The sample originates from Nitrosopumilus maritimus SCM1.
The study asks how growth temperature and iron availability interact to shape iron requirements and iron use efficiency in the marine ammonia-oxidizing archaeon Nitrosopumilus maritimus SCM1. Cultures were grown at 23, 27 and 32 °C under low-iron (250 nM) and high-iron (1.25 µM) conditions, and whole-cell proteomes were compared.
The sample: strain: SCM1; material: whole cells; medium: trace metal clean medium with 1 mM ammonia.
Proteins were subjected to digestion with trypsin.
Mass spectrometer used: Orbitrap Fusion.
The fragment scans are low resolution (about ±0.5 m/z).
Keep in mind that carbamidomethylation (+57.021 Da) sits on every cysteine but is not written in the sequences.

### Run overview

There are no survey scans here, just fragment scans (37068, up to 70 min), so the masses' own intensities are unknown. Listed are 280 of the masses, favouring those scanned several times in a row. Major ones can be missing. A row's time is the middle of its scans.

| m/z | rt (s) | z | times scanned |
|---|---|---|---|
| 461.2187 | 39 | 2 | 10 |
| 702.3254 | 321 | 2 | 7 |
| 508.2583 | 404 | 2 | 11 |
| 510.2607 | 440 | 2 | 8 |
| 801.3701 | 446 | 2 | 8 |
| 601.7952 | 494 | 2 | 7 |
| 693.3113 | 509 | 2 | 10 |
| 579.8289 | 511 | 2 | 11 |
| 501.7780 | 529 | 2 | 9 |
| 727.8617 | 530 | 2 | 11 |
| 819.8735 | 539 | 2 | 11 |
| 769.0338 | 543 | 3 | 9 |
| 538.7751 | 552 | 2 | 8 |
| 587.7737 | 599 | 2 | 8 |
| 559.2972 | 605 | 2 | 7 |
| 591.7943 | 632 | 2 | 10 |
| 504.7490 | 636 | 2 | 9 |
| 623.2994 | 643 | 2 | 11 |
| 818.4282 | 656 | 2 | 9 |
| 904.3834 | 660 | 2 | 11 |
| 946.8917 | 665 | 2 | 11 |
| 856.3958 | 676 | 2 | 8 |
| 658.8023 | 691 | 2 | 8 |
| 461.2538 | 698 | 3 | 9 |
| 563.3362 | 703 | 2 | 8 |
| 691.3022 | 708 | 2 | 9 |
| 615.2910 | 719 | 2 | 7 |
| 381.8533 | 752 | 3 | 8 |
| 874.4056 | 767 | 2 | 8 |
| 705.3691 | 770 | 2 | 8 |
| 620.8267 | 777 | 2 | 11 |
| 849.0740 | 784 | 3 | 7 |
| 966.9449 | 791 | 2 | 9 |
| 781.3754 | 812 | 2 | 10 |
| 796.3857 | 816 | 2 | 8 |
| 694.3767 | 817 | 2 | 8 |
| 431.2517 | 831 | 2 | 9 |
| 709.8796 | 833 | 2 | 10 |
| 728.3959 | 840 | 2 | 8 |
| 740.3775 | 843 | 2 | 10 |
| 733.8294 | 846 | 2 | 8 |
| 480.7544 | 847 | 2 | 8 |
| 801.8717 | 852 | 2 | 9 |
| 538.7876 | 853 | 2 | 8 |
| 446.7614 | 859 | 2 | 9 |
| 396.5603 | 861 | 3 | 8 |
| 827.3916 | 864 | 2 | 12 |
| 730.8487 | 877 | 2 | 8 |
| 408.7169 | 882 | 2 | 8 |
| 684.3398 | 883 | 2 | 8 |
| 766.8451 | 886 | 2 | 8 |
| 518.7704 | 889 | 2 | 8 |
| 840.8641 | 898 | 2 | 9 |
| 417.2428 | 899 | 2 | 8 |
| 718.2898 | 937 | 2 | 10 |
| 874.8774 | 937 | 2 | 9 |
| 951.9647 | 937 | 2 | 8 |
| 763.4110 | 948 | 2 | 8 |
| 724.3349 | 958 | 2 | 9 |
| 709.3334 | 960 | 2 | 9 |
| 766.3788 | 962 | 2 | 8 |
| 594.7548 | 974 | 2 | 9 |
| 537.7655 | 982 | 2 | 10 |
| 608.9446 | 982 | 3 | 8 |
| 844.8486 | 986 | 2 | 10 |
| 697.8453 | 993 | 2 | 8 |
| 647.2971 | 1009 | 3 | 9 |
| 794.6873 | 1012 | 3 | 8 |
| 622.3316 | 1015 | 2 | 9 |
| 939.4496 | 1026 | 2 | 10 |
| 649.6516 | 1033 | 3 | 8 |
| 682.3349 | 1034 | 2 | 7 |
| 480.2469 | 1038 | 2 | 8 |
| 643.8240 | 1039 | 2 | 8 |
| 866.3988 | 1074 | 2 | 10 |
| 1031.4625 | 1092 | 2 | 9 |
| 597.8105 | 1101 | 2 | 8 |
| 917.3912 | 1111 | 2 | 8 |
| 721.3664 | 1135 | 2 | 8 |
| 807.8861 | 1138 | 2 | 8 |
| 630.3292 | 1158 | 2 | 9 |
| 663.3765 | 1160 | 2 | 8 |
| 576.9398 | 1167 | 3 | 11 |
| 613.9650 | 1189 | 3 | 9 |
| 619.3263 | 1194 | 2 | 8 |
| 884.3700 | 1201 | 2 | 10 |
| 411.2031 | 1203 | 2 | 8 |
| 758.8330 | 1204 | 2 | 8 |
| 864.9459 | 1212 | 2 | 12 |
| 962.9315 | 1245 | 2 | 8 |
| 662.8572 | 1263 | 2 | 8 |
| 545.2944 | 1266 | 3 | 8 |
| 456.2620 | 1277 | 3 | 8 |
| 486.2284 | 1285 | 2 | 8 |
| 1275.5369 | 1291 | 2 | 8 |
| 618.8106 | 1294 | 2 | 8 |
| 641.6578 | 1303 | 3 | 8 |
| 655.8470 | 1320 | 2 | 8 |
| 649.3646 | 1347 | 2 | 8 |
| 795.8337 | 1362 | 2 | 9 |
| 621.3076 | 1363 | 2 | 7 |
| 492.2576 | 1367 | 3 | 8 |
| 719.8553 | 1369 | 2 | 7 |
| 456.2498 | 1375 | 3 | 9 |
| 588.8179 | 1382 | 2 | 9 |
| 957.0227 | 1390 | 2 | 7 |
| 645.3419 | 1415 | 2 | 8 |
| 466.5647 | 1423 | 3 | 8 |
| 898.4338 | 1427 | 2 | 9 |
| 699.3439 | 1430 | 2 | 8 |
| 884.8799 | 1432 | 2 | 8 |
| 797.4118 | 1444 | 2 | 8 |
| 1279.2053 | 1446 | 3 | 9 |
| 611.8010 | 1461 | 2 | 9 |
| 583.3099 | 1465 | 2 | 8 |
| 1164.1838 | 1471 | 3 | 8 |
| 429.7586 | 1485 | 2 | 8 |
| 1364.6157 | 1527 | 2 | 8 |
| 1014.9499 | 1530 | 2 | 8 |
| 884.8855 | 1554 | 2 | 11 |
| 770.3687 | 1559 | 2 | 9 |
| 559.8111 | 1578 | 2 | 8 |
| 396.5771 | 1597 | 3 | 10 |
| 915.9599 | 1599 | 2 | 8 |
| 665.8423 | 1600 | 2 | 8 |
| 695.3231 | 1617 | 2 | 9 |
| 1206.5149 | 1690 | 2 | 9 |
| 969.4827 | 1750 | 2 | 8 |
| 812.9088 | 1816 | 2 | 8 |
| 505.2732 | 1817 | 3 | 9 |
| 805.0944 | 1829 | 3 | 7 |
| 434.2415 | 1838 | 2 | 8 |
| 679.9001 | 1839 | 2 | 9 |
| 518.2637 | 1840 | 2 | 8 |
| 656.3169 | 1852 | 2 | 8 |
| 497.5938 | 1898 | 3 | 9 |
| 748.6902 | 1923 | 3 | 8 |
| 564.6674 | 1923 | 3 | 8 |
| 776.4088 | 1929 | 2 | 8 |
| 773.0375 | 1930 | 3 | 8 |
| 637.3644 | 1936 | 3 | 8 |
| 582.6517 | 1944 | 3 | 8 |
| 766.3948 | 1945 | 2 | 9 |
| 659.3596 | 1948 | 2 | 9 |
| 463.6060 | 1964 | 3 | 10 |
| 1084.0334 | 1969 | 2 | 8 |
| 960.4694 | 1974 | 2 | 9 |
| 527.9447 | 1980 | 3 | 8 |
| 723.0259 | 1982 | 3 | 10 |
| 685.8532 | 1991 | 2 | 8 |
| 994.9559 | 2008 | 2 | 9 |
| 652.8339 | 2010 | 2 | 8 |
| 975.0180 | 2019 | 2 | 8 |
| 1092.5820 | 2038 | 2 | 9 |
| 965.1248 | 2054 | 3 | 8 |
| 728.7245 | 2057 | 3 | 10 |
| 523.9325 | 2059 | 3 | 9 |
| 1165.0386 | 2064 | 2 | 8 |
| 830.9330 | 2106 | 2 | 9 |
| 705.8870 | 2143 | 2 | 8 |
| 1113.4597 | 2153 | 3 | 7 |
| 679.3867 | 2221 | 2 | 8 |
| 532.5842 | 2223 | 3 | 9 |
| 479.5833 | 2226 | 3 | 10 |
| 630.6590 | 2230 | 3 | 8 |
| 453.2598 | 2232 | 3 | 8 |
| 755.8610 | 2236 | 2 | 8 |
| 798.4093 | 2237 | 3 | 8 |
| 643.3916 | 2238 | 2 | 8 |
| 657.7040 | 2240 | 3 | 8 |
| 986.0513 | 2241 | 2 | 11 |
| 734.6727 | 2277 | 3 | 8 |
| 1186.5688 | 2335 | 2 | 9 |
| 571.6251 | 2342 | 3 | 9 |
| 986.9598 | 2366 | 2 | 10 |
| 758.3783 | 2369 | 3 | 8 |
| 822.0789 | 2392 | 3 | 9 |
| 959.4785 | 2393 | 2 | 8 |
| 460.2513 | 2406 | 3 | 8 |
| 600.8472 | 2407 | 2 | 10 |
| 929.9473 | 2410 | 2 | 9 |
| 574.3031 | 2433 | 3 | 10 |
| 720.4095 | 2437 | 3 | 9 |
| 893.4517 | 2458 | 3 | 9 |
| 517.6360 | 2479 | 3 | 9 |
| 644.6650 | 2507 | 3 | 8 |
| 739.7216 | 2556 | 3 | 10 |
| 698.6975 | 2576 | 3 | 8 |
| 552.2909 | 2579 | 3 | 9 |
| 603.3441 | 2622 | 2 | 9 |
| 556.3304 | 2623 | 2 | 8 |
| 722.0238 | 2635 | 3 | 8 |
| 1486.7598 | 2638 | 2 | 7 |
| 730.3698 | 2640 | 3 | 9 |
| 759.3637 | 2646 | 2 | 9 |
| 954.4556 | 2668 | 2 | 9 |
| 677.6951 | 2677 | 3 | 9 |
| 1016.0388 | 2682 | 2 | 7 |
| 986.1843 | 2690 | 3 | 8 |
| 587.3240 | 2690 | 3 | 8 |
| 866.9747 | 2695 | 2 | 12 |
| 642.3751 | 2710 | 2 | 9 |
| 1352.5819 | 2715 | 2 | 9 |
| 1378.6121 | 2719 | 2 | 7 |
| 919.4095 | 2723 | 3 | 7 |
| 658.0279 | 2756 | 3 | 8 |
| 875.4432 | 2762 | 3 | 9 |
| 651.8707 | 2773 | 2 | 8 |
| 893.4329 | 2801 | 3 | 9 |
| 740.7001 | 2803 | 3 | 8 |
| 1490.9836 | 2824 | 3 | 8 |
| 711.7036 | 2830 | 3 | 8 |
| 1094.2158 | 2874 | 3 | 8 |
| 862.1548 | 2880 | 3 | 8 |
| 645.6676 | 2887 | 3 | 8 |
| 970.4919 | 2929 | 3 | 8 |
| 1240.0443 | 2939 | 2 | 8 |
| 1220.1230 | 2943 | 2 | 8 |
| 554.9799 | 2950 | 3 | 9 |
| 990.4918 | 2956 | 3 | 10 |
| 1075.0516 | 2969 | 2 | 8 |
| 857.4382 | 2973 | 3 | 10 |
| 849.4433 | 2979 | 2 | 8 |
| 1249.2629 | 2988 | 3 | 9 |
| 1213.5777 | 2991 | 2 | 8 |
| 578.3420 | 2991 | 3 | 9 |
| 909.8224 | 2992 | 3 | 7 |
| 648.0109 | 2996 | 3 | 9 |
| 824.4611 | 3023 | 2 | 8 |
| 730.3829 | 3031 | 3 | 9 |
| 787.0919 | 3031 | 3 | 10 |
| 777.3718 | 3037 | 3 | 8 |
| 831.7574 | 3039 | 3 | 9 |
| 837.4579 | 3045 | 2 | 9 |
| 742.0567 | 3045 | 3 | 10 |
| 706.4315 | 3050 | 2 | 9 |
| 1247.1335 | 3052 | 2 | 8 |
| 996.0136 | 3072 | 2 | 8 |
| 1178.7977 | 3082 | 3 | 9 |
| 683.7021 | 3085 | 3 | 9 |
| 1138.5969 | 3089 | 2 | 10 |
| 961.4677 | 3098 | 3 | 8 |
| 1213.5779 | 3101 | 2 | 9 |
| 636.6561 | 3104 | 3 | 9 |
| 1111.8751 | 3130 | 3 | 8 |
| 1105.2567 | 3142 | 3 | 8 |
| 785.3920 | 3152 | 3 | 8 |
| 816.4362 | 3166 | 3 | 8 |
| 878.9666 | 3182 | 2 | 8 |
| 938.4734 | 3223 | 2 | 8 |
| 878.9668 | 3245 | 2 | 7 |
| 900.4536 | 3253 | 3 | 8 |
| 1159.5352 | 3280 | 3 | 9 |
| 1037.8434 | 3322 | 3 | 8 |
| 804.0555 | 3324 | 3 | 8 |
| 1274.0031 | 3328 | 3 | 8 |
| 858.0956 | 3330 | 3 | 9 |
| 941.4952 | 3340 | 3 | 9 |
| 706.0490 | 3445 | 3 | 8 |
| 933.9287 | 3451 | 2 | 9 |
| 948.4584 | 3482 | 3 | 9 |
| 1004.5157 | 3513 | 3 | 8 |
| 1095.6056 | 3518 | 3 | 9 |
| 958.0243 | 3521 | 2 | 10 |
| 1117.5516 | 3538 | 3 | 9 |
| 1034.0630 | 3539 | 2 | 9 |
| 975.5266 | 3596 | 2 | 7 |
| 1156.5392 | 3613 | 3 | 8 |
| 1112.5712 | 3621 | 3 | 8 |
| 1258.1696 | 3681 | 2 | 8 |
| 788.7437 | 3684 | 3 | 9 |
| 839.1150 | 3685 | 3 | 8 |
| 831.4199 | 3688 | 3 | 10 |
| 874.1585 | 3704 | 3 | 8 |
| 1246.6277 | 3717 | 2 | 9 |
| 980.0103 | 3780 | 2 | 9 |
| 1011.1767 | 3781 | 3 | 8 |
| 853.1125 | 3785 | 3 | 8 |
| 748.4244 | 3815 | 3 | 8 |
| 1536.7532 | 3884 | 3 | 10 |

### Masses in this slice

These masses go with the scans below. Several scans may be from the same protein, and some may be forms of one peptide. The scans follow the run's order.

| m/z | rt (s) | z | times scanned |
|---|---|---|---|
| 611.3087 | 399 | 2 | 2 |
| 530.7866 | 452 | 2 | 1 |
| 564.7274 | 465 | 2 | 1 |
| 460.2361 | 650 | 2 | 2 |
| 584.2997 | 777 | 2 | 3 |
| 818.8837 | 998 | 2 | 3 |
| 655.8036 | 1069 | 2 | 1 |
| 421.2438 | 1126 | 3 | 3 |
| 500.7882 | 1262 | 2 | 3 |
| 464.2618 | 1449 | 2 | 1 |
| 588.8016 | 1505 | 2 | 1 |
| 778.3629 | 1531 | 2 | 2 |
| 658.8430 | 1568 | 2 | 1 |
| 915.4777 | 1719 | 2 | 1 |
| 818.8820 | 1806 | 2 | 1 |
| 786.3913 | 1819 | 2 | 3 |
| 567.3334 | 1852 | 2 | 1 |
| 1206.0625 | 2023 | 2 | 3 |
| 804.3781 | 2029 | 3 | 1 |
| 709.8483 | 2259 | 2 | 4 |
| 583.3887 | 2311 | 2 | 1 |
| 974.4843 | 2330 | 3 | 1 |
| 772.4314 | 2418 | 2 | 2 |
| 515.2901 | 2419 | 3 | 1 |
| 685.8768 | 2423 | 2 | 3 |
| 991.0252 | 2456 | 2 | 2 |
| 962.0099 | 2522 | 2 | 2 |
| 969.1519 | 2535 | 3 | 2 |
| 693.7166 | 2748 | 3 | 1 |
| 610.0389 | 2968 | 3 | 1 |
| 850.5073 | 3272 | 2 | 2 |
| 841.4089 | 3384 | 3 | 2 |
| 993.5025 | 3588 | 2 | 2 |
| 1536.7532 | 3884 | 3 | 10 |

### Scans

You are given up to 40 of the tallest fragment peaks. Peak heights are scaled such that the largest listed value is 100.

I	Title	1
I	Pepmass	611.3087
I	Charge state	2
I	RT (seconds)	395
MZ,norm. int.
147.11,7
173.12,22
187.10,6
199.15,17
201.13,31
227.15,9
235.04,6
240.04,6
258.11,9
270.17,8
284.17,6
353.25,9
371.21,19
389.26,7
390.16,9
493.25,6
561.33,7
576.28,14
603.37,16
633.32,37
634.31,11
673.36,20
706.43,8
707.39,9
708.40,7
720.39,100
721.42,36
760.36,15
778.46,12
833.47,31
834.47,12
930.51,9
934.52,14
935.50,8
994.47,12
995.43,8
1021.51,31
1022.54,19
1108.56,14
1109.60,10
Peptide call: LSSTLSGGESQR [99%]
Peak assignments: 390.16 [y3]; 576.28 [y5]; 633.32 [y6]; 720.39 [y7]; 833.47 [y8]; 934.52 [y9]; 1021.51 [y10]; 1108.56 [y11]; 201.13 [b2]; 389.26 [b4]; 270.17 [b3-H2O]; 371.21 [b4-H2O]; 173.12 [a2]; 561.33 [a6]; 634.31 [y6 isotope]; 721.42 [y7 isotope]; 834.47 [y8 isotope]; 935.50 [y9 isotope]; 1022.54 [y10 isotope]; 1109.60 [y11 isotope]

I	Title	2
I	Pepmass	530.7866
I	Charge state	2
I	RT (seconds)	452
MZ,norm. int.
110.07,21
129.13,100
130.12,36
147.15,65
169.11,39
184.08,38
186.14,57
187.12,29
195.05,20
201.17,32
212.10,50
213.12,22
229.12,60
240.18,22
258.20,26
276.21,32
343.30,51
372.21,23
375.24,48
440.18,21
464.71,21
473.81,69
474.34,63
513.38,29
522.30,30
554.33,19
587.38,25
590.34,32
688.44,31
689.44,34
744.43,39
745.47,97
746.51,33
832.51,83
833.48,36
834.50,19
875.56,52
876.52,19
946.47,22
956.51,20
Peptide call: NNSGTLVVEK [99%]
Peak assignments: 147.15 [y1]; 276.21 [y2]; 375.24 [y3]; 474.34 [y4]; 587.38 [y5]; 688.44 [y6]; 745.47 [y7]; 832.51 [y8]; 946.47 [y9]; 473.81 [y9(2+)]; 229.12 [b2]; 129.13 [y1-H2O]; 258.20 [y2-H2O]; 212.10 [b2-NH3]; 201.17 [a2]; 746.51 [y7 isotope]; 833.48 [y8 isotope]

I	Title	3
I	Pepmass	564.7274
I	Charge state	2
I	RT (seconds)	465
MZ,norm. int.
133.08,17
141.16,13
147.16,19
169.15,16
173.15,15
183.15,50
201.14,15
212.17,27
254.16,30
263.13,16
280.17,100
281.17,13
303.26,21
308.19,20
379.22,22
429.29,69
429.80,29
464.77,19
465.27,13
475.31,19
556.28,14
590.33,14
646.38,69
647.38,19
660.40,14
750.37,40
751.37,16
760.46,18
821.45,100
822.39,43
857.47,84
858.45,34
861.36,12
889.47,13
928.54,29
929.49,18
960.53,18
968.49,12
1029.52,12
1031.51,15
Peptide call: CFACDGDGVK [99%]
Peak assignments: 147.16 [y1]; 303.26 [y3]; 475.31 [y5]; 590.33 [y6]; 750.37 [y7]; 821.45 [y8]; 968.49 [y9]; 308.19 [b2]; 379.22 [b3]; 133.08 [a1]; 280.17 [a2]; 751.37 [y7 isotope]; 822.39 [y8 isotope]

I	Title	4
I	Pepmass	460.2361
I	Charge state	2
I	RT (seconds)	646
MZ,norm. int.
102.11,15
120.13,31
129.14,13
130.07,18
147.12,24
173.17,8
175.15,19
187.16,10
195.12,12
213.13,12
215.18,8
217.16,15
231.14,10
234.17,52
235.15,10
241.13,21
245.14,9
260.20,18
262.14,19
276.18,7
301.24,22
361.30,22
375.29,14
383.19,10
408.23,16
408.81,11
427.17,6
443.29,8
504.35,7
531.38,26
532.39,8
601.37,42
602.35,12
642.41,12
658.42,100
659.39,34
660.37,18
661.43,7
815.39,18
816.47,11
Peptide call: NFGPEVTR [99%]
Peak assignments: 175.15 [y1]; 276.18 [y2]; 375.29 [y3]; 504.35 [y4]; 601.37 [y5]; 658.42 [y6]; 262.14 [b2]; 245.14 [b2-NH3]; 234.17 [a2]; 301.24 [b3-H2O or y5(2+)]; 120.13 [imm. F]; 602.35 [y5 isotope]; 659.39 [y6 isotope]

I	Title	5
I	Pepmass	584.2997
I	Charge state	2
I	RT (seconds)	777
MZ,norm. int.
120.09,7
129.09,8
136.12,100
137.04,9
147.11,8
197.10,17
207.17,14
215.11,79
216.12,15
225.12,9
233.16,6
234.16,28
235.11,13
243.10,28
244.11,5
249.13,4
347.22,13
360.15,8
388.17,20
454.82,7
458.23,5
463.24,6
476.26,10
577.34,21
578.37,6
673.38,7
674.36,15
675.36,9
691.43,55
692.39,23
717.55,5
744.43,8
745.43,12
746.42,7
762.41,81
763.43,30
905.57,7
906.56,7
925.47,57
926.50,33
Peptide call: ELYANTELSK [99%]
Peak assignments: 147.11 [y1]; 234.16 [y2]; 347.22 [y3]; 476.26 [y4]; 577.34 [y5]; 691.43 [y6]; 762.41 [y7]; 925.47 [y8]; 463.24 [y8(2+)]; 243.10 [b2]; 129.09 [y1-H2O]; 458.23 [y4-H2O]; 673.38 [y6-H2O]; 744.43 [y7-H2O]; 745.43 [y7-NH3]; 225.12 [b2-H2O]; 388.17 [b3-H2O]; 215.11 [a2]; 906.56 [a8]; 674.36 [b6-H2O or y6-NH3]; 136.12 [imm. Y]; 578.37 [y5 isotope]; 746.42 [y7-NH3 isotope]; 763.43 [y7 isotope]; 926.50 [y8 isotope]

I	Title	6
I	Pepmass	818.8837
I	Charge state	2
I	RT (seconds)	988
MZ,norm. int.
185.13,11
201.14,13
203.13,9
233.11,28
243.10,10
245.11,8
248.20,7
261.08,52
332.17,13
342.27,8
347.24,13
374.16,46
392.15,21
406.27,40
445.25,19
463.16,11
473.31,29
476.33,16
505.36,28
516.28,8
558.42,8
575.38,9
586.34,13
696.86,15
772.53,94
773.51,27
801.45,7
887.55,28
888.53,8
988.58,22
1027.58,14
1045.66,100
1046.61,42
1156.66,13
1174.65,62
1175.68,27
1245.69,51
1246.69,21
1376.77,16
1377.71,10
Peptide call: EMMAEGTDPAVVSATK [99%]
Peak assignments: 248.20 [y2]; 406.27 [y4]; 505.36 [y5]; 772.53 [y8]; 887.55 [y9]; 988.58 [y10]; 1045.66 [y11]; 1174.65 [y12]; 1245.69 [y13]; 1376.77 [y14]; 261.08 [b2]; 392.15 [b3]; 463.16 [b4]; 586.34 [y6-H2O]; 1027.58 [y11-H2O]; 1156.66 [y12-H2O]; 243.10 [b2-H2O]; 374.16 [b3-H2O]; 445.25 [b4-H2O]; 233.11 [a2]; 773.51 [y8 isotope]; 888.53 [y9 isotope]; 1046.61 [y11 isotope]; 1175.68 [y12 isotope]; 1246.69 [y13 isotope]; 1377.71 [y14 isotope]

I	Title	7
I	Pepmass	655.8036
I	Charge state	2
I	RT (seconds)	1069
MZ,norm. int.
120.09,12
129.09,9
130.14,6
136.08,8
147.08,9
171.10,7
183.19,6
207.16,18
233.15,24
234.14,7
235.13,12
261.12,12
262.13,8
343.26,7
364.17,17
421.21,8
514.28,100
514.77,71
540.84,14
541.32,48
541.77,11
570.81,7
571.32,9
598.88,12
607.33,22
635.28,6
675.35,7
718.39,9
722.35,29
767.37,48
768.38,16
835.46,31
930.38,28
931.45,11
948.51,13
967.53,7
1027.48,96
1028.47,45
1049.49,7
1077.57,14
Peptide call: IGIPYCTNCGR [99%]
Peak assignments: 607.33 [y5]; 767.37 [y6]; 930.38 [y7]; 1027.48 [y8]; 514.28 [y8(2+)]; 570.81 [y9(2+)]; 171.10 [b2]; 136.08 [imm. Y]; 768.38 [y6 isotope]; 931.45 [y7 isotope]; 1028.47 [y8 isotope]

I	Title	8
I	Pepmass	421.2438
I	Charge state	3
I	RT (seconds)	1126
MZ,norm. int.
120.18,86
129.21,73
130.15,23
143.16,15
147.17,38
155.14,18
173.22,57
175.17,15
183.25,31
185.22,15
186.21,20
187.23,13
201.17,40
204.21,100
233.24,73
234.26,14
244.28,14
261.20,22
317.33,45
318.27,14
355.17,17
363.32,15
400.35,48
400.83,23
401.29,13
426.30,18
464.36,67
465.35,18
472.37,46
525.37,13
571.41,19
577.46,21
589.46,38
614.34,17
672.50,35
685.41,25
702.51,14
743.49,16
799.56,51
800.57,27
Peptide call: LKEQDAIFIGK [99%]
Peak assignments: 147.17 [y1]; 204.21 [y2]; 317.33 [y3]; 464.36 [y4]; 577.46 [y5]; 614.34 [b5]; 685.41 [b6]; 129.21 [y1-H2O]; 186.21 [y2-H2O or b3(2+)]; 120.18 [imm. F]; 465.35 [y4 isotope]

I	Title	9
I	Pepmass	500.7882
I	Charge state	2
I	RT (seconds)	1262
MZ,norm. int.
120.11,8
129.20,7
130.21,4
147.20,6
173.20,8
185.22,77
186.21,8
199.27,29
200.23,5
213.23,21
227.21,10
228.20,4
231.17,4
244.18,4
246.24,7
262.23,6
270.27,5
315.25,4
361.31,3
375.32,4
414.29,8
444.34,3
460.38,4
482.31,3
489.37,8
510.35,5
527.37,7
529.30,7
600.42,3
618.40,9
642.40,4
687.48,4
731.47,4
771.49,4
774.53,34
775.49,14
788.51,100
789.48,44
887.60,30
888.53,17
Peptide call: IVGLENIDK [99%]
Peak assignments: 147.20 [y1]; 262.23 [y2]; 375.32 [y3]; 489.37 [y4]; 618.40 [y5]; 731.47 [y6]; 788.51 [y7]; 887.60 [y8]; 444.34 [y8(2+)]; 213.23 [b2]; 270.27 [b3]; 129.20 [y1-H2O]; 244.18 [y2-H2O]; 600.42 [y5-H2O]; 771.49 [y7-NH3]; 185.22 [a2]; 789.48 [y7 isotope]; 888.53 [y8 isotope]

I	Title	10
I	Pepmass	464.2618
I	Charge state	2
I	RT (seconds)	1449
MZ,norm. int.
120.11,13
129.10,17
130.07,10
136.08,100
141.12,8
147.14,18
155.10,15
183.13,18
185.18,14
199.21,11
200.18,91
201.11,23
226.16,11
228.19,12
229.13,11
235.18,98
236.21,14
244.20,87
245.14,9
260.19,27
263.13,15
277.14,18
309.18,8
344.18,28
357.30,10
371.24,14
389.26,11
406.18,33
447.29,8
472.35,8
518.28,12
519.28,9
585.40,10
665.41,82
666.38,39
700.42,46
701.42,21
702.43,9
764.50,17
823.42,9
Peptide call: NIDIDIPK [99%]
Peak assignments: 147.14 [y1]; 244.20 [y2]; 357.30 [y3]; 472.35 [y4]; 585.40 [y5]; 700.42 [y6]; 228.19 [b2]; 129.10 [y1-H2O]; 226.16 [y2-H2O]; 764.50 [b7-NH3]; 200.18 [a2]; 701.42 [y6 isotope]

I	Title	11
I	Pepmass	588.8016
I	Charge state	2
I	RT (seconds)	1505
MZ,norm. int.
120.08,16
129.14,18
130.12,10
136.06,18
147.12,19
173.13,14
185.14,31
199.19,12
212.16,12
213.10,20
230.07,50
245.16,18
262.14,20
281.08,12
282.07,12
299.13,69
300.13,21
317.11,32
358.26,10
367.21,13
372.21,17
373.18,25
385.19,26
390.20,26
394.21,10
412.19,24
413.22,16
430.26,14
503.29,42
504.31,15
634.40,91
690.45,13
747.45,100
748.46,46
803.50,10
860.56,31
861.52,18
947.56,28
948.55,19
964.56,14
Peptide call: DNSLIMLQDK [99%]
Peak assignments: 147.12 [y1]; 262.14 [y2]; 390.20 [y3]; 503.29 [y4]; 634.40 [y5]; 747.45 [y6]; 860.56 [y7]; 947.56 [y8]; 230.07 [b2]; 317.11 [b3]; 430.26 [b4]; 129.14 [y1-H2O]; 245.16 [y2-NH3]; 372.21 [y3-H2O]; 373.18 [y3-NH3]; 212.16 [b2-H2O]; 213.10 [b2-NH3]; 299.13 [b3-H2O]; 412.19 [b4-H2O]; 504.31 [y4 isotope]; 748.46 [y6 isotope]; 861.52 [y7 isotope]; 948.55 [y8 isotope]

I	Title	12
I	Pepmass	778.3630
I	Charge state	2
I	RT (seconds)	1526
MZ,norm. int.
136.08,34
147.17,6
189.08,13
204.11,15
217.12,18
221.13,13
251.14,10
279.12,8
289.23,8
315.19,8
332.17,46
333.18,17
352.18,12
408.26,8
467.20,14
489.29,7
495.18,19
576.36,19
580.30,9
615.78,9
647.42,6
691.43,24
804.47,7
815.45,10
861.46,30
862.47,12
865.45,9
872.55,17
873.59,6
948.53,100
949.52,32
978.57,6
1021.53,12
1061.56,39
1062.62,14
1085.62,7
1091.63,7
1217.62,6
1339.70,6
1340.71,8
Peptide call: SEDYLSGIDSGVEGK [99%]
Peak assignments: 147.17 [y1]; 204.11 [y2]; 333.18 [y3]; 489.29 [y5]; 576.36 [y6]; 691.43 [y7]; 804.47 [y8]; 861.46 [y9]; 948.53 [y10]; 1061.56 [y11]; 1339.70 [y13]; 217.12 [b2]; 332.17 [b3]; 495.18 [b4]; 865.45 [b8]; 315.19 [y3-H2O]; 189.08 [a2]; 467.20 [a4]; 580.30 [a5]; 136.08 [imm. Y]; 862.47 [y9 isotope]; 949.52 [y10 isotope]; 1062.62 [y11 isotope]

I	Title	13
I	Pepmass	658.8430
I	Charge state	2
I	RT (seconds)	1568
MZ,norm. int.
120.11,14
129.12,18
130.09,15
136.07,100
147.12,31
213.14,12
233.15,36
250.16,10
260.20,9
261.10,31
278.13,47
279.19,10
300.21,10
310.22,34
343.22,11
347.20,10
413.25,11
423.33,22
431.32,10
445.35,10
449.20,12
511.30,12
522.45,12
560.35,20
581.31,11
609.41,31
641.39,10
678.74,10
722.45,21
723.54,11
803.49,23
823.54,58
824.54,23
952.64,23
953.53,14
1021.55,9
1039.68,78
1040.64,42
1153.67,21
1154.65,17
Peptide call: YNSETLSVLYK [99%]
Peak assignments: 147.12 [y1]; 310.22 [y2]; 423.33 [y3]; 522.45 [y4]; 609.41 [y5]; 722.45 [y6]; 823.54 [y7]; 952.64 [y8]; 1039.68 [y9]; 1153.67 [y10]; 278.13 [b2]; 129.12 [y1-H2O]; 1021.55 [y9-H2O]; 511.30 [y9-H2O(2+)]; 260.20 [b2-H2O]; 261.10 [b2-NH3]; 347.20 [b3-H2O]; 250.16 [a2]; 723.54 [y6 isotope]; 824.54 [y7 isotope]; 953.53 [y8 isotope]; 1040.64 [y9 isotope]; 1154.65 [y10 isotope]

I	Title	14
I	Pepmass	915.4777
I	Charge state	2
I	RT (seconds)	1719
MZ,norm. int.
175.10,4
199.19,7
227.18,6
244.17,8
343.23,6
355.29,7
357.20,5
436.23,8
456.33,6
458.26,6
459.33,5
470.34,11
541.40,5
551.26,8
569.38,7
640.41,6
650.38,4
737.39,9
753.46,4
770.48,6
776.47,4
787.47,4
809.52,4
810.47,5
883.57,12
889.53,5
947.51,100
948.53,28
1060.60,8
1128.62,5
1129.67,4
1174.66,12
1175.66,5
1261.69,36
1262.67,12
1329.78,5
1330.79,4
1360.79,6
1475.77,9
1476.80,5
Peptide call: IIQDVSNIPISVDTCR [99%]
Peak assignments: 175.10 [y1]; 436.23 [y3]; 551.26 [y4]; 650.38 [y5]; 737.39 [y6]; 947.51 [y8]; 1060.60 [y9]; 1174.66 [y10]; 1261.69 [y11]; 1360.79 [y12]; 1475.77 [y13]; 227.18 [b2]; 355.29 [b3]; 470.34 [b4]; 569.38 [b5]; 770.48 [b7]; 883.57 [b8]; 753.46 [b7-NH3]; 199.19 [a2]; 541.40 [a5]; 948.53 [y8 isotope]; 1175.66 [y10 isotope]; 1262.67 [y11 isotope]; 1476.80 [y13 isotope]

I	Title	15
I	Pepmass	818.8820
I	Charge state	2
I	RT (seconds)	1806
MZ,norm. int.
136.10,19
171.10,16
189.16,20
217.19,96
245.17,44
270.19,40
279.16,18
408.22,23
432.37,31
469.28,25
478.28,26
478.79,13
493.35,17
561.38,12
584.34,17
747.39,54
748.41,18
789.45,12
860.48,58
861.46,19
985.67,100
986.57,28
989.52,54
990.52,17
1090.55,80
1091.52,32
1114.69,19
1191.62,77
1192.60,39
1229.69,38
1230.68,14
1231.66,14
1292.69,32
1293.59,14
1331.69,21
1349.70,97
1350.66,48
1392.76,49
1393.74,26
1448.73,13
Peptide call: STVGTTTEIYDYMR [99%]
Peak assignments: 469.28 [y3]; 584.34 [y4]; 747.39 [y5]; 860.48 [y6]; 989.52 [y7]; 1090.55 [y8]; 1191.62 [y9]; 1292.69 [y10]; 1349.70 [y11]; 1448.73 [y12]; 189.16 [b2]; 1331.69 [b12]; 171.10 [b2-H2O]; 270.19 [b3-H2O]; 136.10 [imm. Y]; 748.41 [y5 isotope]; 861.46 [y6 isotope]; 990.52 [y7 isotope]; 1091.52 [y8 isotope]; 1192.60 [y9 isotope]; 1293.59 [y10 isotope]; 1350.66 [y11 isotope]

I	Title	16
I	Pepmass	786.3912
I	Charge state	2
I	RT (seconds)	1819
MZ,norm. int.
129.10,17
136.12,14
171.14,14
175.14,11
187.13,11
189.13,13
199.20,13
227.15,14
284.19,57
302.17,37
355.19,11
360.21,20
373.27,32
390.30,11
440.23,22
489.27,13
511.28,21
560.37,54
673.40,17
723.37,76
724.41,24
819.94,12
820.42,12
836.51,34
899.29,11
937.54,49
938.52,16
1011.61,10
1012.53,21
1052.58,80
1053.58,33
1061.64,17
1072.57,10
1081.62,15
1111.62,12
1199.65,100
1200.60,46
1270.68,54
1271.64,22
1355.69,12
Peptide call: STLAFDTIYAEGQR [99%]
Peak assignments: 175.14 [y1]; 360.21 [y3]; 489.27 [y4]; 560.37 [y5]; 723.37 [y6]; 836.51 [y7]; 937.54 [y8]; 1052.58 [y9]; 1199.65 [y10]; 1270.68 [y11]; 189.13 [b2]; 302.17 [b3]; 373.27 [b4]; 1012.53 [b9]; 171.14 [b2-H2O]; 284.19 [b3-H2O]; 355.19 [b4-H2O]; 136.12 [imm. Y]; 724.41 [y6 isotope]; 938.52 [y8 isotope]; 1053.58 [y9 isotope]; 1200.60 [y10 isotope]; 1271.64 [y11 isotope]

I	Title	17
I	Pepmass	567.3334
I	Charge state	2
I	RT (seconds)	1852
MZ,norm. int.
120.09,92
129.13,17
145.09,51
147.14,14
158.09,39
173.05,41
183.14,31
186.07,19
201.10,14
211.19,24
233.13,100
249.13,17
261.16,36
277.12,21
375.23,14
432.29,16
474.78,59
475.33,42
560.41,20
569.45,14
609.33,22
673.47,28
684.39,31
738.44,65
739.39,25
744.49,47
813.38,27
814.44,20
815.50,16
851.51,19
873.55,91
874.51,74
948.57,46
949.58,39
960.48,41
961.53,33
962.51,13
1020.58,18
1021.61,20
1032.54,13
Peptide call: LFEAIQTAIK [99%]
Peak assignments: 147.14 [y1]; 432.29 [y4]; 560.41 [y5]; 673.47 [y6]; 744.49 [y7]; 873.55 [y8]; 1020.58 [y9]; 261.16 [b2]; 129.13 [y1-H2O]; 684.39 [b6-H2O]; 233.13 [a2]; 120.09 [imm. F]

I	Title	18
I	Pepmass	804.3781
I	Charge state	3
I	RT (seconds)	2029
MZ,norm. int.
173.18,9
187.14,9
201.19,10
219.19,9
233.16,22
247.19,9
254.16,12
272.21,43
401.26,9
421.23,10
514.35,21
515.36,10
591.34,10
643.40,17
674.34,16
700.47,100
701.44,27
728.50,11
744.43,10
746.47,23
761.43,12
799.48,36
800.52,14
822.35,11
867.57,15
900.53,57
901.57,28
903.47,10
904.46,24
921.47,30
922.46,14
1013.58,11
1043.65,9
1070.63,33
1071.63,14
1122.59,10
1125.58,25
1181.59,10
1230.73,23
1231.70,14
Peptide call: VFSQNNACPYCGLTVGELEPR [99%]
Peak assignments: 272.21 [y2]; 401.26 [y3]; 201.19 [y3(2+)]; 514.35 [y4]; 643.40 [y5]; 700.47 [y6]; 799.48 [y7]; 900.53 [y8]; 1013.58 [y9]; 1230.73 [y11]; 247.19 [b2]; 761.43 [b7]; 921.47 [b8]; 1181.59 [b10]; 591.34 [b10(2+)]; 254.16 [y2-H2O]; 744.43 [b7-NH3]; 903.47 [b8-H2O]; 904.46 [b8-NH3]; 219.19 [a2]; 1070.63 [y10 or b19(2+)]; 701.44 [y6 isotope]; 800.52 [y7 isotope]; 901.57 [y8 isotope]; 922.46 [b8 isotope]; 1231.70 [y11 isotope]

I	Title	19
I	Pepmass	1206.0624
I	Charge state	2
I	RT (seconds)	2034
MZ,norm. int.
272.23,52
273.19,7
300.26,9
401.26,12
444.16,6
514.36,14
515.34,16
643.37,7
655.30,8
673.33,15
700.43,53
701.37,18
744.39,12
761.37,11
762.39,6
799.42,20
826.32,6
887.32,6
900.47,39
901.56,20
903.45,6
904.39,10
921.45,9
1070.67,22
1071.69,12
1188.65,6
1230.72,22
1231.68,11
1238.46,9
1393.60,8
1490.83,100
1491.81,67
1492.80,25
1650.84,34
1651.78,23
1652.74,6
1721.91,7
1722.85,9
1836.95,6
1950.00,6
The same neutral mass as scan 18, in a different charge state and at about the same time. The peaks in common include scan 18's y2, y3, y4, y5, y6, y7, y8 and y11.
Peptide call: VFSQNNACPYCGLTVGELEPR [99%]
Peak assignments: 272.23 [y2]; 401.26 [y3]; 514.36 [y4]; 643.37 [y5]; 700.43 [y6]; 799.42 [y7]; 900.47 [y8]; 1070.67 [y10]; 1230.72 [y11]; 1393.60 [y12]; 1490.83 [y13]; 1650.84 [y14]; 826.32 [y14(2+)]; 1721.91 [y15]; 1950.00 [y17]; 761.37 [b7]; 921.45 [b8]; 444.16 [b4-H2O]; 673.33 [b6-NH3]; 744.39 [b7-NH3]; 903.45 [b8-H2O]; 904.39 [b8-NH3]; 701.37 [y6 isotope]; 762.39 [b7 isotope]; 901.56 [y8 isotope]; 1071.69 [y10 isotope]; 1231.68 [y11 isotope]; 1491.81 [y13 isotope]; 1651.78 [y14 isotope]; 1722.85 [y15 isotope]

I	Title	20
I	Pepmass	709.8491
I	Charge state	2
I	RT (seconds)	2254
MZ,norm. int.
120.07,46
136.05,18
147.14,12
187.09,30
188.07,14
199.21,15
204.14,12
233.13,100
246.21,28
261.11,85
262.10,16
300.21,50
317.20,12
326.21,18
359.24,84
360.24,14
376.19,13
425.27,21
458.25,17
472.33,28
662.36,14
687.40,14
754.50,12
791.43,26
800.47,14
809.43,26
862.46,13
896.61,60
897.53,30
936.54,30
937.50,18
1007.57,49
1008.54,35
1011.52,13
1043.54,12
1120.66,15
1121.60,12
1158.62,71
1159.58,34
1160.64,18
Peptide call: MEFDPDLVIPDK [99%]
Peak assignments: 147.14 [y1]; 359.24 [y3]; 472.33 [y4]; 896.61 [y8]; 1011.52 [y9]; 1158.62 [y10]; 261.11 [b2]; 233.13 [a2]; 120.07 [imm. F]; 360.24 [y3 isotope]; 897.53 [y8 isotope]; 1159.58 [y10 isotope]

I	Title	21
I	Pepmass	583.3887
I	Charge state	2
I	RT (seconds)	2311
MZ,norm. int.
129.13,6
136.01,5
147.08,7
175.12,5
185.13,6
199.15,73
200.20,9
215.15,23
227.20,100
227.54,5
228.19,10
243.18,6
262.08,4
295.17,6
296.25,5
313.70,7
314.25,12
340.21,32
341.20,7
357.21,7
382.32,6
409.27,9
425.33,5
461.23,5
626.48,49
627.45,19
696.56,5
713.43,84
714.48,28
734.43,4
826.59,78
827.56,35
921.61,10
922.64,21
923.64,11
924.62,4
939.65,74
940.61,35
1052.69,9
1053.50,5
Peptide call: ILILSPIIQR [99%]
Peak assignments: 175.12 [y1]; 626.48 [y5]; 313.70 [y5(2+)]; 713.43 [y6]; 357.21 [y6(2+)]; 826.59 [y7]; 939.65 [y8]; 1052.69 [y9]; 227.20 [b2]; 340.21 [b3]; 696.56 [y6-NH3]; 921.61 [y8-H2O]; 922.64 [y8-NH3]; 199.15 [a2]; 425.33 [a4]; 627.45 [y5 isotope]; 714.48 [y6 isotope]; 827.56 [y7 isotope]; 923.64 [y8-NH3 isotope]; 940.61 [y8 isotope]; 1053.50 [y9 isotope]

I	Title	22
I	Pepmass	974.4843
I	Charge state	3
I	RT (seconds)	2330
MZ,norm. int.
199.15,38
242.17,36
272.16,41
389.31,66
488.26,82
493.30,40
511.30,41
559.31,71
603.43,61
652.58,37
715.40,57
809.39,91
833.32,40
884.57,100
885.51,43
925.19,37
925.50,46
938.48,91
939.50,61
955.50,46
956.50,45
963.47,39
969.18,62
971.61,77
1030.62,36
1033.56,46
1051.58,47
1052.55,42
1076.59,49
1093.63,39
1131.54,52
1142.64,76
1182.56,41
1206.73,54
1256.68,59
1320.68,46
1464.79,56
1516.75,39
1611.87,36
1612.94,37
Peptide call: QFLEMM(ox)DKPDVDSIDGLSPAISIQQK [30%]; alternatively QFLEM(ox)MDKPDVDSIDGLSPAISIQQK [30%]
Peak assignments for the first candidate: 603.43 [y5]; 884.57 [y8]; 971.61 [y9]; 1256.68 [y12]; 389.31 [b3]; 833.32 [b14(2+)]; 885.51 [y8 isotope]

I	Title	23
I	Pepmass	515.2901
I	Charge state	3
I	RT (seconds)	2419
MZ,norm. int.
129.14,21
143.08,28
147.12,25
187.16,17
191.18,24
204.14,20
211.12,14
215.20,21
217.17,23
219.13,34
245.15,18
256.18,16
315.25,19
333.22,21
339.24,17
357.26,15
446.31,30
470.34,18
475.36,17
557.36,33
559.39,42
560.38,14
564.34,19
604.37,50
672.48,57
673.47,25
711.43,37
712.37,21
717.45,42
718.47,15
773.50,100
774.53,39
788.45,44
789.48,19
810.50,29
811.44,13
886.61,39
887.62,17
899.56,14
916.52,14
Peptide call: MLLQAAQALEQTVK [99%]
Peak assignments: 147.12 [y1]; 475.36 [y4]; 604.37 [y5]; 717.45 [y6]; 788.45 [y7]; 916.52 [y8]; 245.15 [b2]; 557.36 [b5]; 129.14 [y1-H2O]; 899.56 [y8-NH3]; 217.17 [a2]; 718.47 [y6 isotope]; 789.48 [y7 isotope]

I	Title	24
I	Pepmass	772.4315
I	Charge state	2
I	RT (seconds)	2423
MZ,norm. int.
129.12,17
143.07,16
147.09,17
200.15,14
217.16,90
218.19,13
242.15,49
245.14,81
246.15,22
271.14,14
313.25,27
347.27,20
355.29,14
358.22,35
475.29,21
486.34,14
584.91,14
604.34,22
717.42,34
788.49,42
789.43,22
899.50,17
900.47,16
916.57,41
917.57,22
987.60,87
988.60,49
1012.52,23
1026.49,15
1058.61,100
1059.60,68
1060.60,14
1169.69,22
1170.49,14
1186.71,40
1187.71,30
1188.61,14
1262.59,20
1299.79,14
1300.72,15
The same neutral mass as scan 23, in a different charge state and at about the same time. The peaks in common include that scan's b2, y1, y4, y5, y6, y7 and y8.
Peptide call: MLLQAAQALEQTVK [99%]
Peak assignments: 147.09 [y1]; 246.15 [y2]; 347.27 [y3]; 475.29 [y4]; 604.34 [y5]; 717.42 [y6]; 788.49 [y7]; 916.57 [y8]; 987.60 [y9]; 1058.61 [y10]; 1186.71 [y11]; 1299.79 [y12]; 245.14 [b2]; 358.22 [b3]; 486.34 [b4]; 129.12 [y1-H2O]; 899.50 [y8-NH3]; 584.91 [y11-H2O(2+)]; 217.16 [a2]; 1169.69 [a11 or y11-NH3]; 789.43 [y7 isotope]; 917.57 [y8 isotope]; 988.60 [y9 isotope]; 1059.60 [y10 isotope]; 1187.71 [y11 isotope]

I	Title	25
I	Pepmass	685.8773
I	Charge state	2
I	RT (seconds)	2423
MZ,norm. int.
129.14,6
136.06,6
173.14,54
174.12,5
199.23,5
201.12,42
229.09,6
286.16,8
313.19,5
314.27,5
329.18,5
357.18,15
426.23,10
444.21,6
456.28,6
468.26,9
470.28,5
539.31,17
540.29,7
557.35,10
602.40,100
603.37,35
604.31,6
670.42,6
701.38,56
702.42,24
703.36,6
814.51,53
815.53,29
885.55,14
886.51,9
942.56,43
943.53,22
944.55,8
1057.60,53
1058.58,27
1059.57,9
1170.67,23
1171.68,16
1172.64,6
Peptide call: SILDGAIVPWSGR [99%]
Peak assignments: 602.40 [y5]; 701.38 [y6]; 814.51 [y7]; 885.55 [y8]; 942.56 [y9]; 1057.60 [y10]; 1170.67 [y11]; 201.12 [b2]; 314.27 [b3]; 557.35 [b6]; 670.42 [b7]; 468.26 [b5-H2O]; 539.31 [b6-H2O]; 173.14 [a2]; 286.16 [a3]; 540.29 [b6-H2O isotope]; 603.37 [y5 isotope]; 702.42 [y6 isotope]; 815.53 [y7 isotope]; 886.51 [y8 isotope]; 943.53 [y9 isotope]; 1058.58 [y10 isotope]; 1171.68 [y11 isotope]

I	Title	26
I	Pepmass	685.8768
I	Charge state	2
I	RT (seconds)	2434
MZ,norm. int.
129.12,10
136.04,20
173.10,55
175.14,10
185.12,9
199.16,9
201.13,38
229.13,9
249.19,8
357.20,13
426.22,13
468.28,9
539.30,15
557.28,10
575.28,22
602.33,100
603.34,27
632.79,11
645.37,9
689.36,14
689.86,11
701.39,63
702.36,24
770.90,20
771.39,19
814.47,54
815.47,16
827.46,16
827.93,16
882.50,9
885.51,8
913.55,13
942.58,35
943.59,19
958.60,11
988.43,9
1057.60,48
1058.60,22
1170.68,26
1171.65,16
Same precursor as scan 25 and at about the same time. The peaks in common include that scan's b6, y5, y6, y7, y8, y9, y10 and y11.
Peptide call: SILDGAIVPWSGR [99%]
Peak assignments: 175.14 [y1]; 602.33 [y5]; 701.39 [y6]; 814.47 [y7]; 885.51 [y8]; 942.58 [y9]; 1057.60 [y10]; 1170.68 [y11]; 201.13 [b2]; 557.28 [b6]; 468.28 [b5-H2O]; 539.30 [b6-H2O]; 173.10 [a2]; 603.34 [y5 isotope]; 702.36 [y6 isotope]; 815.47 [y7 isotope]; 943.59 [y9 isotope]; 1058.60 [y10 isotope]; 1171.65 [y11 isotope]

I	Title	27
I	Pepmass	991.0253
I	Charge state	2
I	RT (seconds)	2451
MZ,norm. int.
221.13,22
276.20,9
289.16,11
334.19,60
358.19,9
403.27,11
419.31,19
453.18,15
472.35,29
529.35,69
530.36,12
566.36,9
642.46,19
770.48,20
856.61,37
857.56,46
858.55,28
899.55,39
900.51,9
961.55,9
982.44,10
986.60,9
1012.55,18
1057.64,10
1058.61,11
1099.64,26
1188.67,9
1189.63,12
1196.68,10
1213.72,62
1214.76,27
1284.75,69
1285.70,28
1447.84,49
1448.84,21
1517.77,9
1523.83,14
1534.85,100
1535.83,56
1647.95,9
Peptide call: YGLISYANSIEQIGPVTR [99%]
Peak assignments: 276.20 [y2]; 472.35 [y4]; 529.35 [y5]; 642.46 [y6]; 770.48 [y7]; 899.55 [y8]; 1012.55 [y9]; 1099.64 [y10]; 1213.72 [y11]; 1284.75 [y12]; 1447.84 [y13]; 1534.85 [y14]; 1647.95 [y15]; 221.13 [b2]; 334.19 [b3]; 358.19 [y3-NH3]; 1196.68 [y11-NH3]; 1517.77 [y14-NH3]; 419.31 [a4]; 530.36 [y5 isotope]; 900.51 [y8 isotope]; 1214.76 [y11 isotope]; 1285.70 [y12 isotope]; 1448.84 [y13 isotope]; 1535.83 [y14 isotope]

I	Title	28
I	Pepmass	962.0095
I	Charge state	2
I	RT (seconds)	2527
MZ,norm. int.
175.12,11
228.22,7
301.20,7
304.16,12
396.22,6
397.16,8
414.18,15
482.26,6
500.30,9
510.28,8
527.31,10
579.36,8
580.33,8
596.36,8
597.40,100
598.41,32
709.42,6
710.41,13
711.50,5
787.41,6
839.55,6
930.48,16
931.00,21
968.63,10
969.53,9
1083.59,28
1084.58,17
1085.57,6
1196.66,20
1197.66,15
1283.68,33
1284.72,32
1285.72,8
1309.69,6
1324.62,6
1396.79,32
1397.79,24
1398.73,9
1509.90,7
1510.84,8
Peptide call: LNGEILSLDEEIPPLDR [99%]
Peak assignments: 175.12 [y1]; 500.30 [y4]; 597.40 [y5]; 839.55 [y7]; 968.63 [y8]; 1083.59 [y9]; 1196.66 [y10]; 1283.68 [y11]; 1396.79 [y12]; 1509.90 [y13]; 228.22 [b2]; 414.18 [b4]; 527.31 [b5]; 482.26 [y4-H2O]; 579.36 [y5-H2O]; 396.22 [b4-H2O]; 397.16 [b4-NH3]; 510.28 [b5-NH3]; 709.42 [b7-H2O]; 1309.69 [b12-NH3]; 710.41 [y6 or b7-NH3]; 598.41 [y5 isotope]; 1197.66 [y10 isotope]; 1284.72 [y11 isotope]; 1397.79 [y12 isotope]; 1510.84 [y13 isotope]

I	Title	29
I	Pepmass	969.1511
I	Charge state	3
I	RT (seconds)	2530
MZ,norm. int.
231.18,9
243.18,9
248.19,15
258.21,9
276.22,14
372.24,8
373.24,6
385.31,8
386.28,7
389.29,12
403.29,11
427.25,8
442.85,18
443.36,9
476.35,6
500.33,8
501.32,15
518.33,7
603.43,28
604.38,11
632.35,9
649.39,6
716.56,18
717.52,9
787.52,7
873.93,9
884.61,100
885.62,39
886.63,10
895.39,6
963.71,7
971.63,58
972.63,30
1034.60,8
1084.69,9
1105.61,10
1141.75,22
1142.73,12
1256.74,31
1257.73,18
Peptide call: QFLEMMDKPDVDSIDGLSPAISIQQK [99%]
Peak assignments: 403.29 [y3]; 603.43 [y5]; 716.56 [y6]; 787.52 [y7]; 884.61 [y8]; 442.85 [y8(2+)]; 971.63 [y9]; 1084.69 [y10]; 1141.75 [y11]; 1256.74 [y12]; 276.22 [b2]; 389.29 [b3]; 518.33 [b4]; 649.39 [b5]; 895.39 [b7]; 385.31 [y3-H2O]; 372.24 [b3-NH3]; 500.33 [b4-H2O]; 501.32 [b4-NH3]; 632.35 [b5-NH3]; 873.93 [b15-H2O(2+)]; 248.19 [a2]; 258.21 [b2-H2O or y2-NH3]; 604.38 [y5 isotope]; 717.52 [y6 isotope]; 885.62 [y8 isotope]; 972.63 [y9 isotope]; 1142.73 [y11 isotope]; 1257.73 [y12 isotope]

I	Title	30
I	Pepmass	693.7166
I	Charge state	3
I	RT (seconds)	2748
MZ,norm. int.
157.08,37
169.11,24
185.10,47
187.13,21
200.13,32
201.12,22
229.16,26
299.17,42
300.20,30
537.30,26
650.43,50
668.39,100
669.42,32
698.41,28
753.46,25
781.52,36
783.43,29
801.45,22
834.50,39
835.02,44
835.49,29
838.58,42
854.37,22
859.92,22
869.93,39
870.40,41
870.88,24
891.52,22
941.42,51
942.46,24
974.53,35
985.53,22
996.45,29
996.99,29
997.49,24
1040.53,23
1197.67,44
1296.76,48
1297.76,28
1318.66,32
Peptide call: LANLGNTVVVIEHNMDVIK [90%]
Peak assignments: 985.53 [y8]; 1197.67 [y10]; 1296.76 [y11]; 698.41 [y12(2+)]; 834.50 [y15(2+)]; 185.10 [b2]; 299.17 [b3]; 783.43 [b8]; 157.08 [a2]; 1297.76 [y11 isotope]

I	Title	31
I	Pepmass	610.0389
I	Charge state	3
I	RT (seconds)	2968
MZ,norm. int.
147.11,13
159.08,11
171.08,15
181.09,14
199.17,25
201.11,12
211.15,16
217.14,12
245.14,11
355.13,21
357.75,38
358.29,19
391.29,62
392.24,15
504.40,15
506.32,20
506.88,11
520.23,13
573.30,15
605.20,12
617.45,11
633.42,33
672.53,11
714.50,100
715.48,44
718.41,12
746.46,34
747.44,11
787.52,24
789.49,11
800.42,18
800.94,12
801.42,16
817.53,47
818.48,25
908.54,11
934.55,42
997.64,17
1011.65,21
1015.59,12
Peptide call: KYDLLIAPTVPILPFK [99%]
Peak assignments: 147.11 [y1]; 391.29 [y3]; 504.40 [y4]; 617.45 [y5]; 714.50 [y6]; 357.75 [y6(2+)]; 1011.65 [y9]; 506.32 [y9(2+)]; 520.23 [b4]; 633.42 [b5]; 746.46 [b6]; 817.53 [b7]; 1015.59 [b9]; 800.42 [b7-NH3]; 997.64 [b9-H2O]; 789.49 [a7]; 392.24 [y3 isotope]; 715.48 [y6 isotope]; 747.44 [b6 isotope]; 818.48 [b7 isotope]

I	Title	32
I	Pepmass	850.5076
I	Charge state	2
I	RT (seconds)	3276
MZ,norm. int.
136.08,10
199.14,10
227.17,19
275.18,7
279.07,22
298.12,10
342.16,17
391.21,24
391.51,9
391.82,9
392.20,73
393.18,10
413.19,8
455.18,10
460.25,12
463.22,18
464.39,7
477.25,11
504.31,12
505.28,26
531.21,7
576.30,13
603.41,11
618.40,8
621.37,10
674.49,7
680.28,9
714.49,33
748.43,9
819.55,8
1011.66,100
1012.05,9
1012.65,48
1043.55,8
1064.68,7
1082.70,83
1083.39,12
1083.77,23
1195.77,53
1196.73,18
Relative to scan 31, the neutral mass is about 128.09 Da lighter. The peaks in common include that scan's y3, y4, y6 and y9. Moved by the same mass: that scan's b4 to 392.20 (b3 here), b5 to 505.28 (b4 here), b6 to 618.40 (b5 here).
Peptide call: YDLLIAPTVPILPFK [99%]
Peak assignments: 391.21 [y3]; 504.31 [y4]; 714.49 [y6]; 1011.66 [y9]; 1082.70 [y10]; 1195.77 [y11]; 279.07 [b2]; 392.20 [b3]; 505.28 [b4]; 618.40 [b5]; 1196.73 [b11]; 1064.68 [y10-H2O]; 477.25 [a4]; 393.18 [b3 isotope]

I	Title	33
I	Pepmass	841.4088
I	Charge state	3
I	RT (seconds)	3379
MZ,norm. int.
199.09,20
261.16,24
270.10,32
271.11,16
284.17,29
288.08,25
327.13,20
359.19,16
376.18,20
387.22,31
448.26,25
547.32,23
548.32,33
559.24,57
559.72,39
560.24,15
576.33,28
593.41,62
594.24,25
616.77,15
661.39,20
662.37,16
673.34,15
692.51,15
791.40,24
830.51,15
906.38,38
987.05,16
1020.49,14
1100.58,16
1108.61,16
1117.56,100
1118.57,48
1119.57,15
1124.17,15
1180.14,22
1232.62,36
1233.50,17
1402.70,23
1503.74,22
Peptide call: DTAFLLNMITGLDPNDNTTVDNK [99%]
Peak assignments: 261.16 [y2]; 376.18 [y3]; 576.33 [y5]; 791.40 [y7]; 1020.49 [y9]; 1117.56 [y10]; 559.24 [y10(2+)]; 1232.62 [y11]; 616.77 [y11(2+)]; 673.34 [y12(2+)]; 1402.70 [y13]; 1503.74 [y14]; 288.08 [b3]; 548.32 [b5]; 661.39 [b6]; 359.19 [y3-NH3]; 1100.58 [y10-NH3]; 199.09 [b2-H2O]; 270.10 [b3-H2O]; 906.38 [y8 or b8]; 1118.57 [y10 isotope]; 1233.50 [y11 isotope]

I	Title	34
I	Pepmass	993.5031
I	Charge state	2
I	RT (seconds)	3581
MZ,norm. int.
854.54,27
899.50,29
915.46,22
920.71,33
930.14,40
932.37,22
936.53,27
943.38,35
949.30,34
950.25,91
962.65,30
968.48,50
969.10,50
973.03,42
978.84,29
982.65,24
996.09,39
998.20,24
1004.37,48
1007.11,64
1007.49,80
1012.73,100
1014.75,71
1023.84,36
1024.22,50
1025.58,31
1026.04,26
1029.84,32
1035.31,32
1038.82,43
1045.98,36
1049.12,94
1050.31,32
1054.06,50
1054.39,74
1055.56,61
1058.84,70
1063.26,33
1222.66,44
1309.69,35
Peptide call: DVISDFSPSLILCAFSSK [60%]
Peak assignments: 1038.82 [y9]; 1222.66 [y11]; 1309.69 [y12]

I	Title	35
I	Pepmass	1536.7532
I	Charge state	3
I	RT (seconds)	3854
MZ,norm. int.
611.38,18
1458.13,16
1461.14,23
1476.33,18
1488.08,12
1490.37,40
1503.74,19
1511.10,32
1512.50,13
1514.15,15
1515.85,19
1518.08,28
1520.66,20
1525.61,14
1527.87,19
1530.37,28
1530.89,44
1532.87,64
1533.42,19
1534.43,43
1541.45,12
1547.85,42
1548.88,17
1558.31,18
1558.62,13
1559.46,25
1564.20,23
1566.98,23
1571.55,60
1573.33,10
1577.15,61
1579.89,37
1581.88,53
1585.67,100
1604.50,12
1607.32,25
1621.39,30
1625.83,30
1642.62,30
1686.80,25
Peptide call: unidentified

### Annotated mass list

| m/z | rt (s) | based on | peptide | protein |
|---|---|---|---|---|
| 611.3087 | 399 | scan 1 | LSSTLSGGESQR | uvrA |
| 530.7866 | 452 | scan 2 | NNSGTLVVEK | uvrA |
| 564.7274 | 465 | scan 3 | CFACDGDGVK | uvrA |
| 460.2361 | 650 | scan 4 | NFGPEVTR | gatA |
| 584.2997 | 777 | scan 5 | ELYANTELSK | uvrA |
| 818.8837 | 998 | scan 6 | EMMAEGTDPAVVSATK | gatA |
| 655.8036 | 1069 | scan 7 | IGIPYCTNCGR | uvrA |
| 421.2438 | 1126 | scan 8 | LKEQDAIFIGK | gatA |
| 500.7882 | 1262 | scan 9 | IVGLENIDK | uvrA |
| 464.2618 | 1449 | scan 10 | NIDIDIPK | uvrA |
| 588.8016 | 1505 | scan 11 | DNSLIMLQDK | uvrA |
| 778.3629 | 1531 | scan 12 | SEDYLSGIDSGVEGK | gatA |
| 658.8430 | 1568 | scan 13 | YNSETLSVLYK | uvrA |
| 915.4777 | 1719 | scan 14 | IIQDVSNIPISVDTCR | dihydropteroate synthase (A9A5Y8) |
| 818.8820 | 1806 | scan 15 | STVGTTTEIYDYMR | uvrA |
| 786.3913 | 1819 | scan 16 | STLAFDTIYAEGQR | uvrA |
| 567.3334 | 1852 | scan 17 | LFEAIQTAIK | uvrA |
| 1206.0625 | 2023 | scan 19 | VFSQNNACPYCGLTVGELEPR | uvrA |
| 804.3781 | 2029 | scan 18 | VFSQNNACPYCGLTVGELEPR | uvrA |
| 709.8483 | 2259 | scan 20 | MEFDPDLVIPDK | uvrA |
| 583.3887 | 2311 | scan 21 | ILILSPIIQR | uvrA |
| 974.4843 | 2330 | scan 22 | QFLEMM(ox)DKPDVDSIDGLSPAISIQQK (only a guess) | uvrA, if the peptide is right |
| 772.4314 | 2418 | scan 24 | MLLQAAQALEQTVK | gatA |
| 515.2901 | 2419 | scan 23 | MLLQAAQALEQTVK | gatA |
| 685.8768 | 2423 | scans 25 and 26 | SILDGAIVPWSGR | uvrA |
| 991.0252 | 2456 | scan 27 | YGLISYANSIEQIGPVTR | gatA |
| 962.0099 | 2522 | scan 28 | LNGEILSLDEEIPPLDR | uvrA |
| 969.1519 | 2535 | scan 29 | QFLEMMDKPDVDSIDGLSPAISIQQK | uvrA |
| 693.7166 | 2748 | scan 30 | LANLGNTVVVIEHNMDVIK | uvrA |
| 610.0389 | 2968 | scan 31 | KYDLLIAPTVPILPFK | gatA |
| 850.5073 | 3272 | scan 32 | YDLLIAPTVPILPFK | gatA |
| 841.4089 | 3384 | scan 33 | DTAFLLNMITGLDPNDNTTVDNK | gatA |
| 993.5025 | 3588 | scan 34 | DVISDFSPSLILCAFSSK (uncertain) | dihydropteroate synthase (A9A5Y8), if the peptide is right |
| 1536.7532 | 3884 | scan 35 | unknown | - |

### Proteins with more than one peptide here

- Scans 1, 2, 3, 5, 7, 9, 10, 11, 13, 15, 16, 17, 18, 19, 20, 21, 25, 26, 28, 29 and 30: 19 peptides of UvrABC system protein A (uvrA, A9A4M2). These scans cover residues 18-25, 40-53, 65-90, 98-111, 117-127, 150-159, 181-197, 220-229, 245-265, 286-297, 300-312, 483-494, 594-603, 606-615, 673-681, 710-719, 737-746, 768-778 and 875-893 of its 939 residues. Scan 22 may belong here too.
- Scans 4, 6, 8, 12, 23, 24, 27, 31, 32 and 33: 9 peptides of Glutamyl-tRNA(Gln) amidotransferase subunit A (gatA, A9A1D0). These scans cover residues 109-119, 199-216, 220-257, 264-279, 348-355, 393-408 and 462-475 of its 481 residues.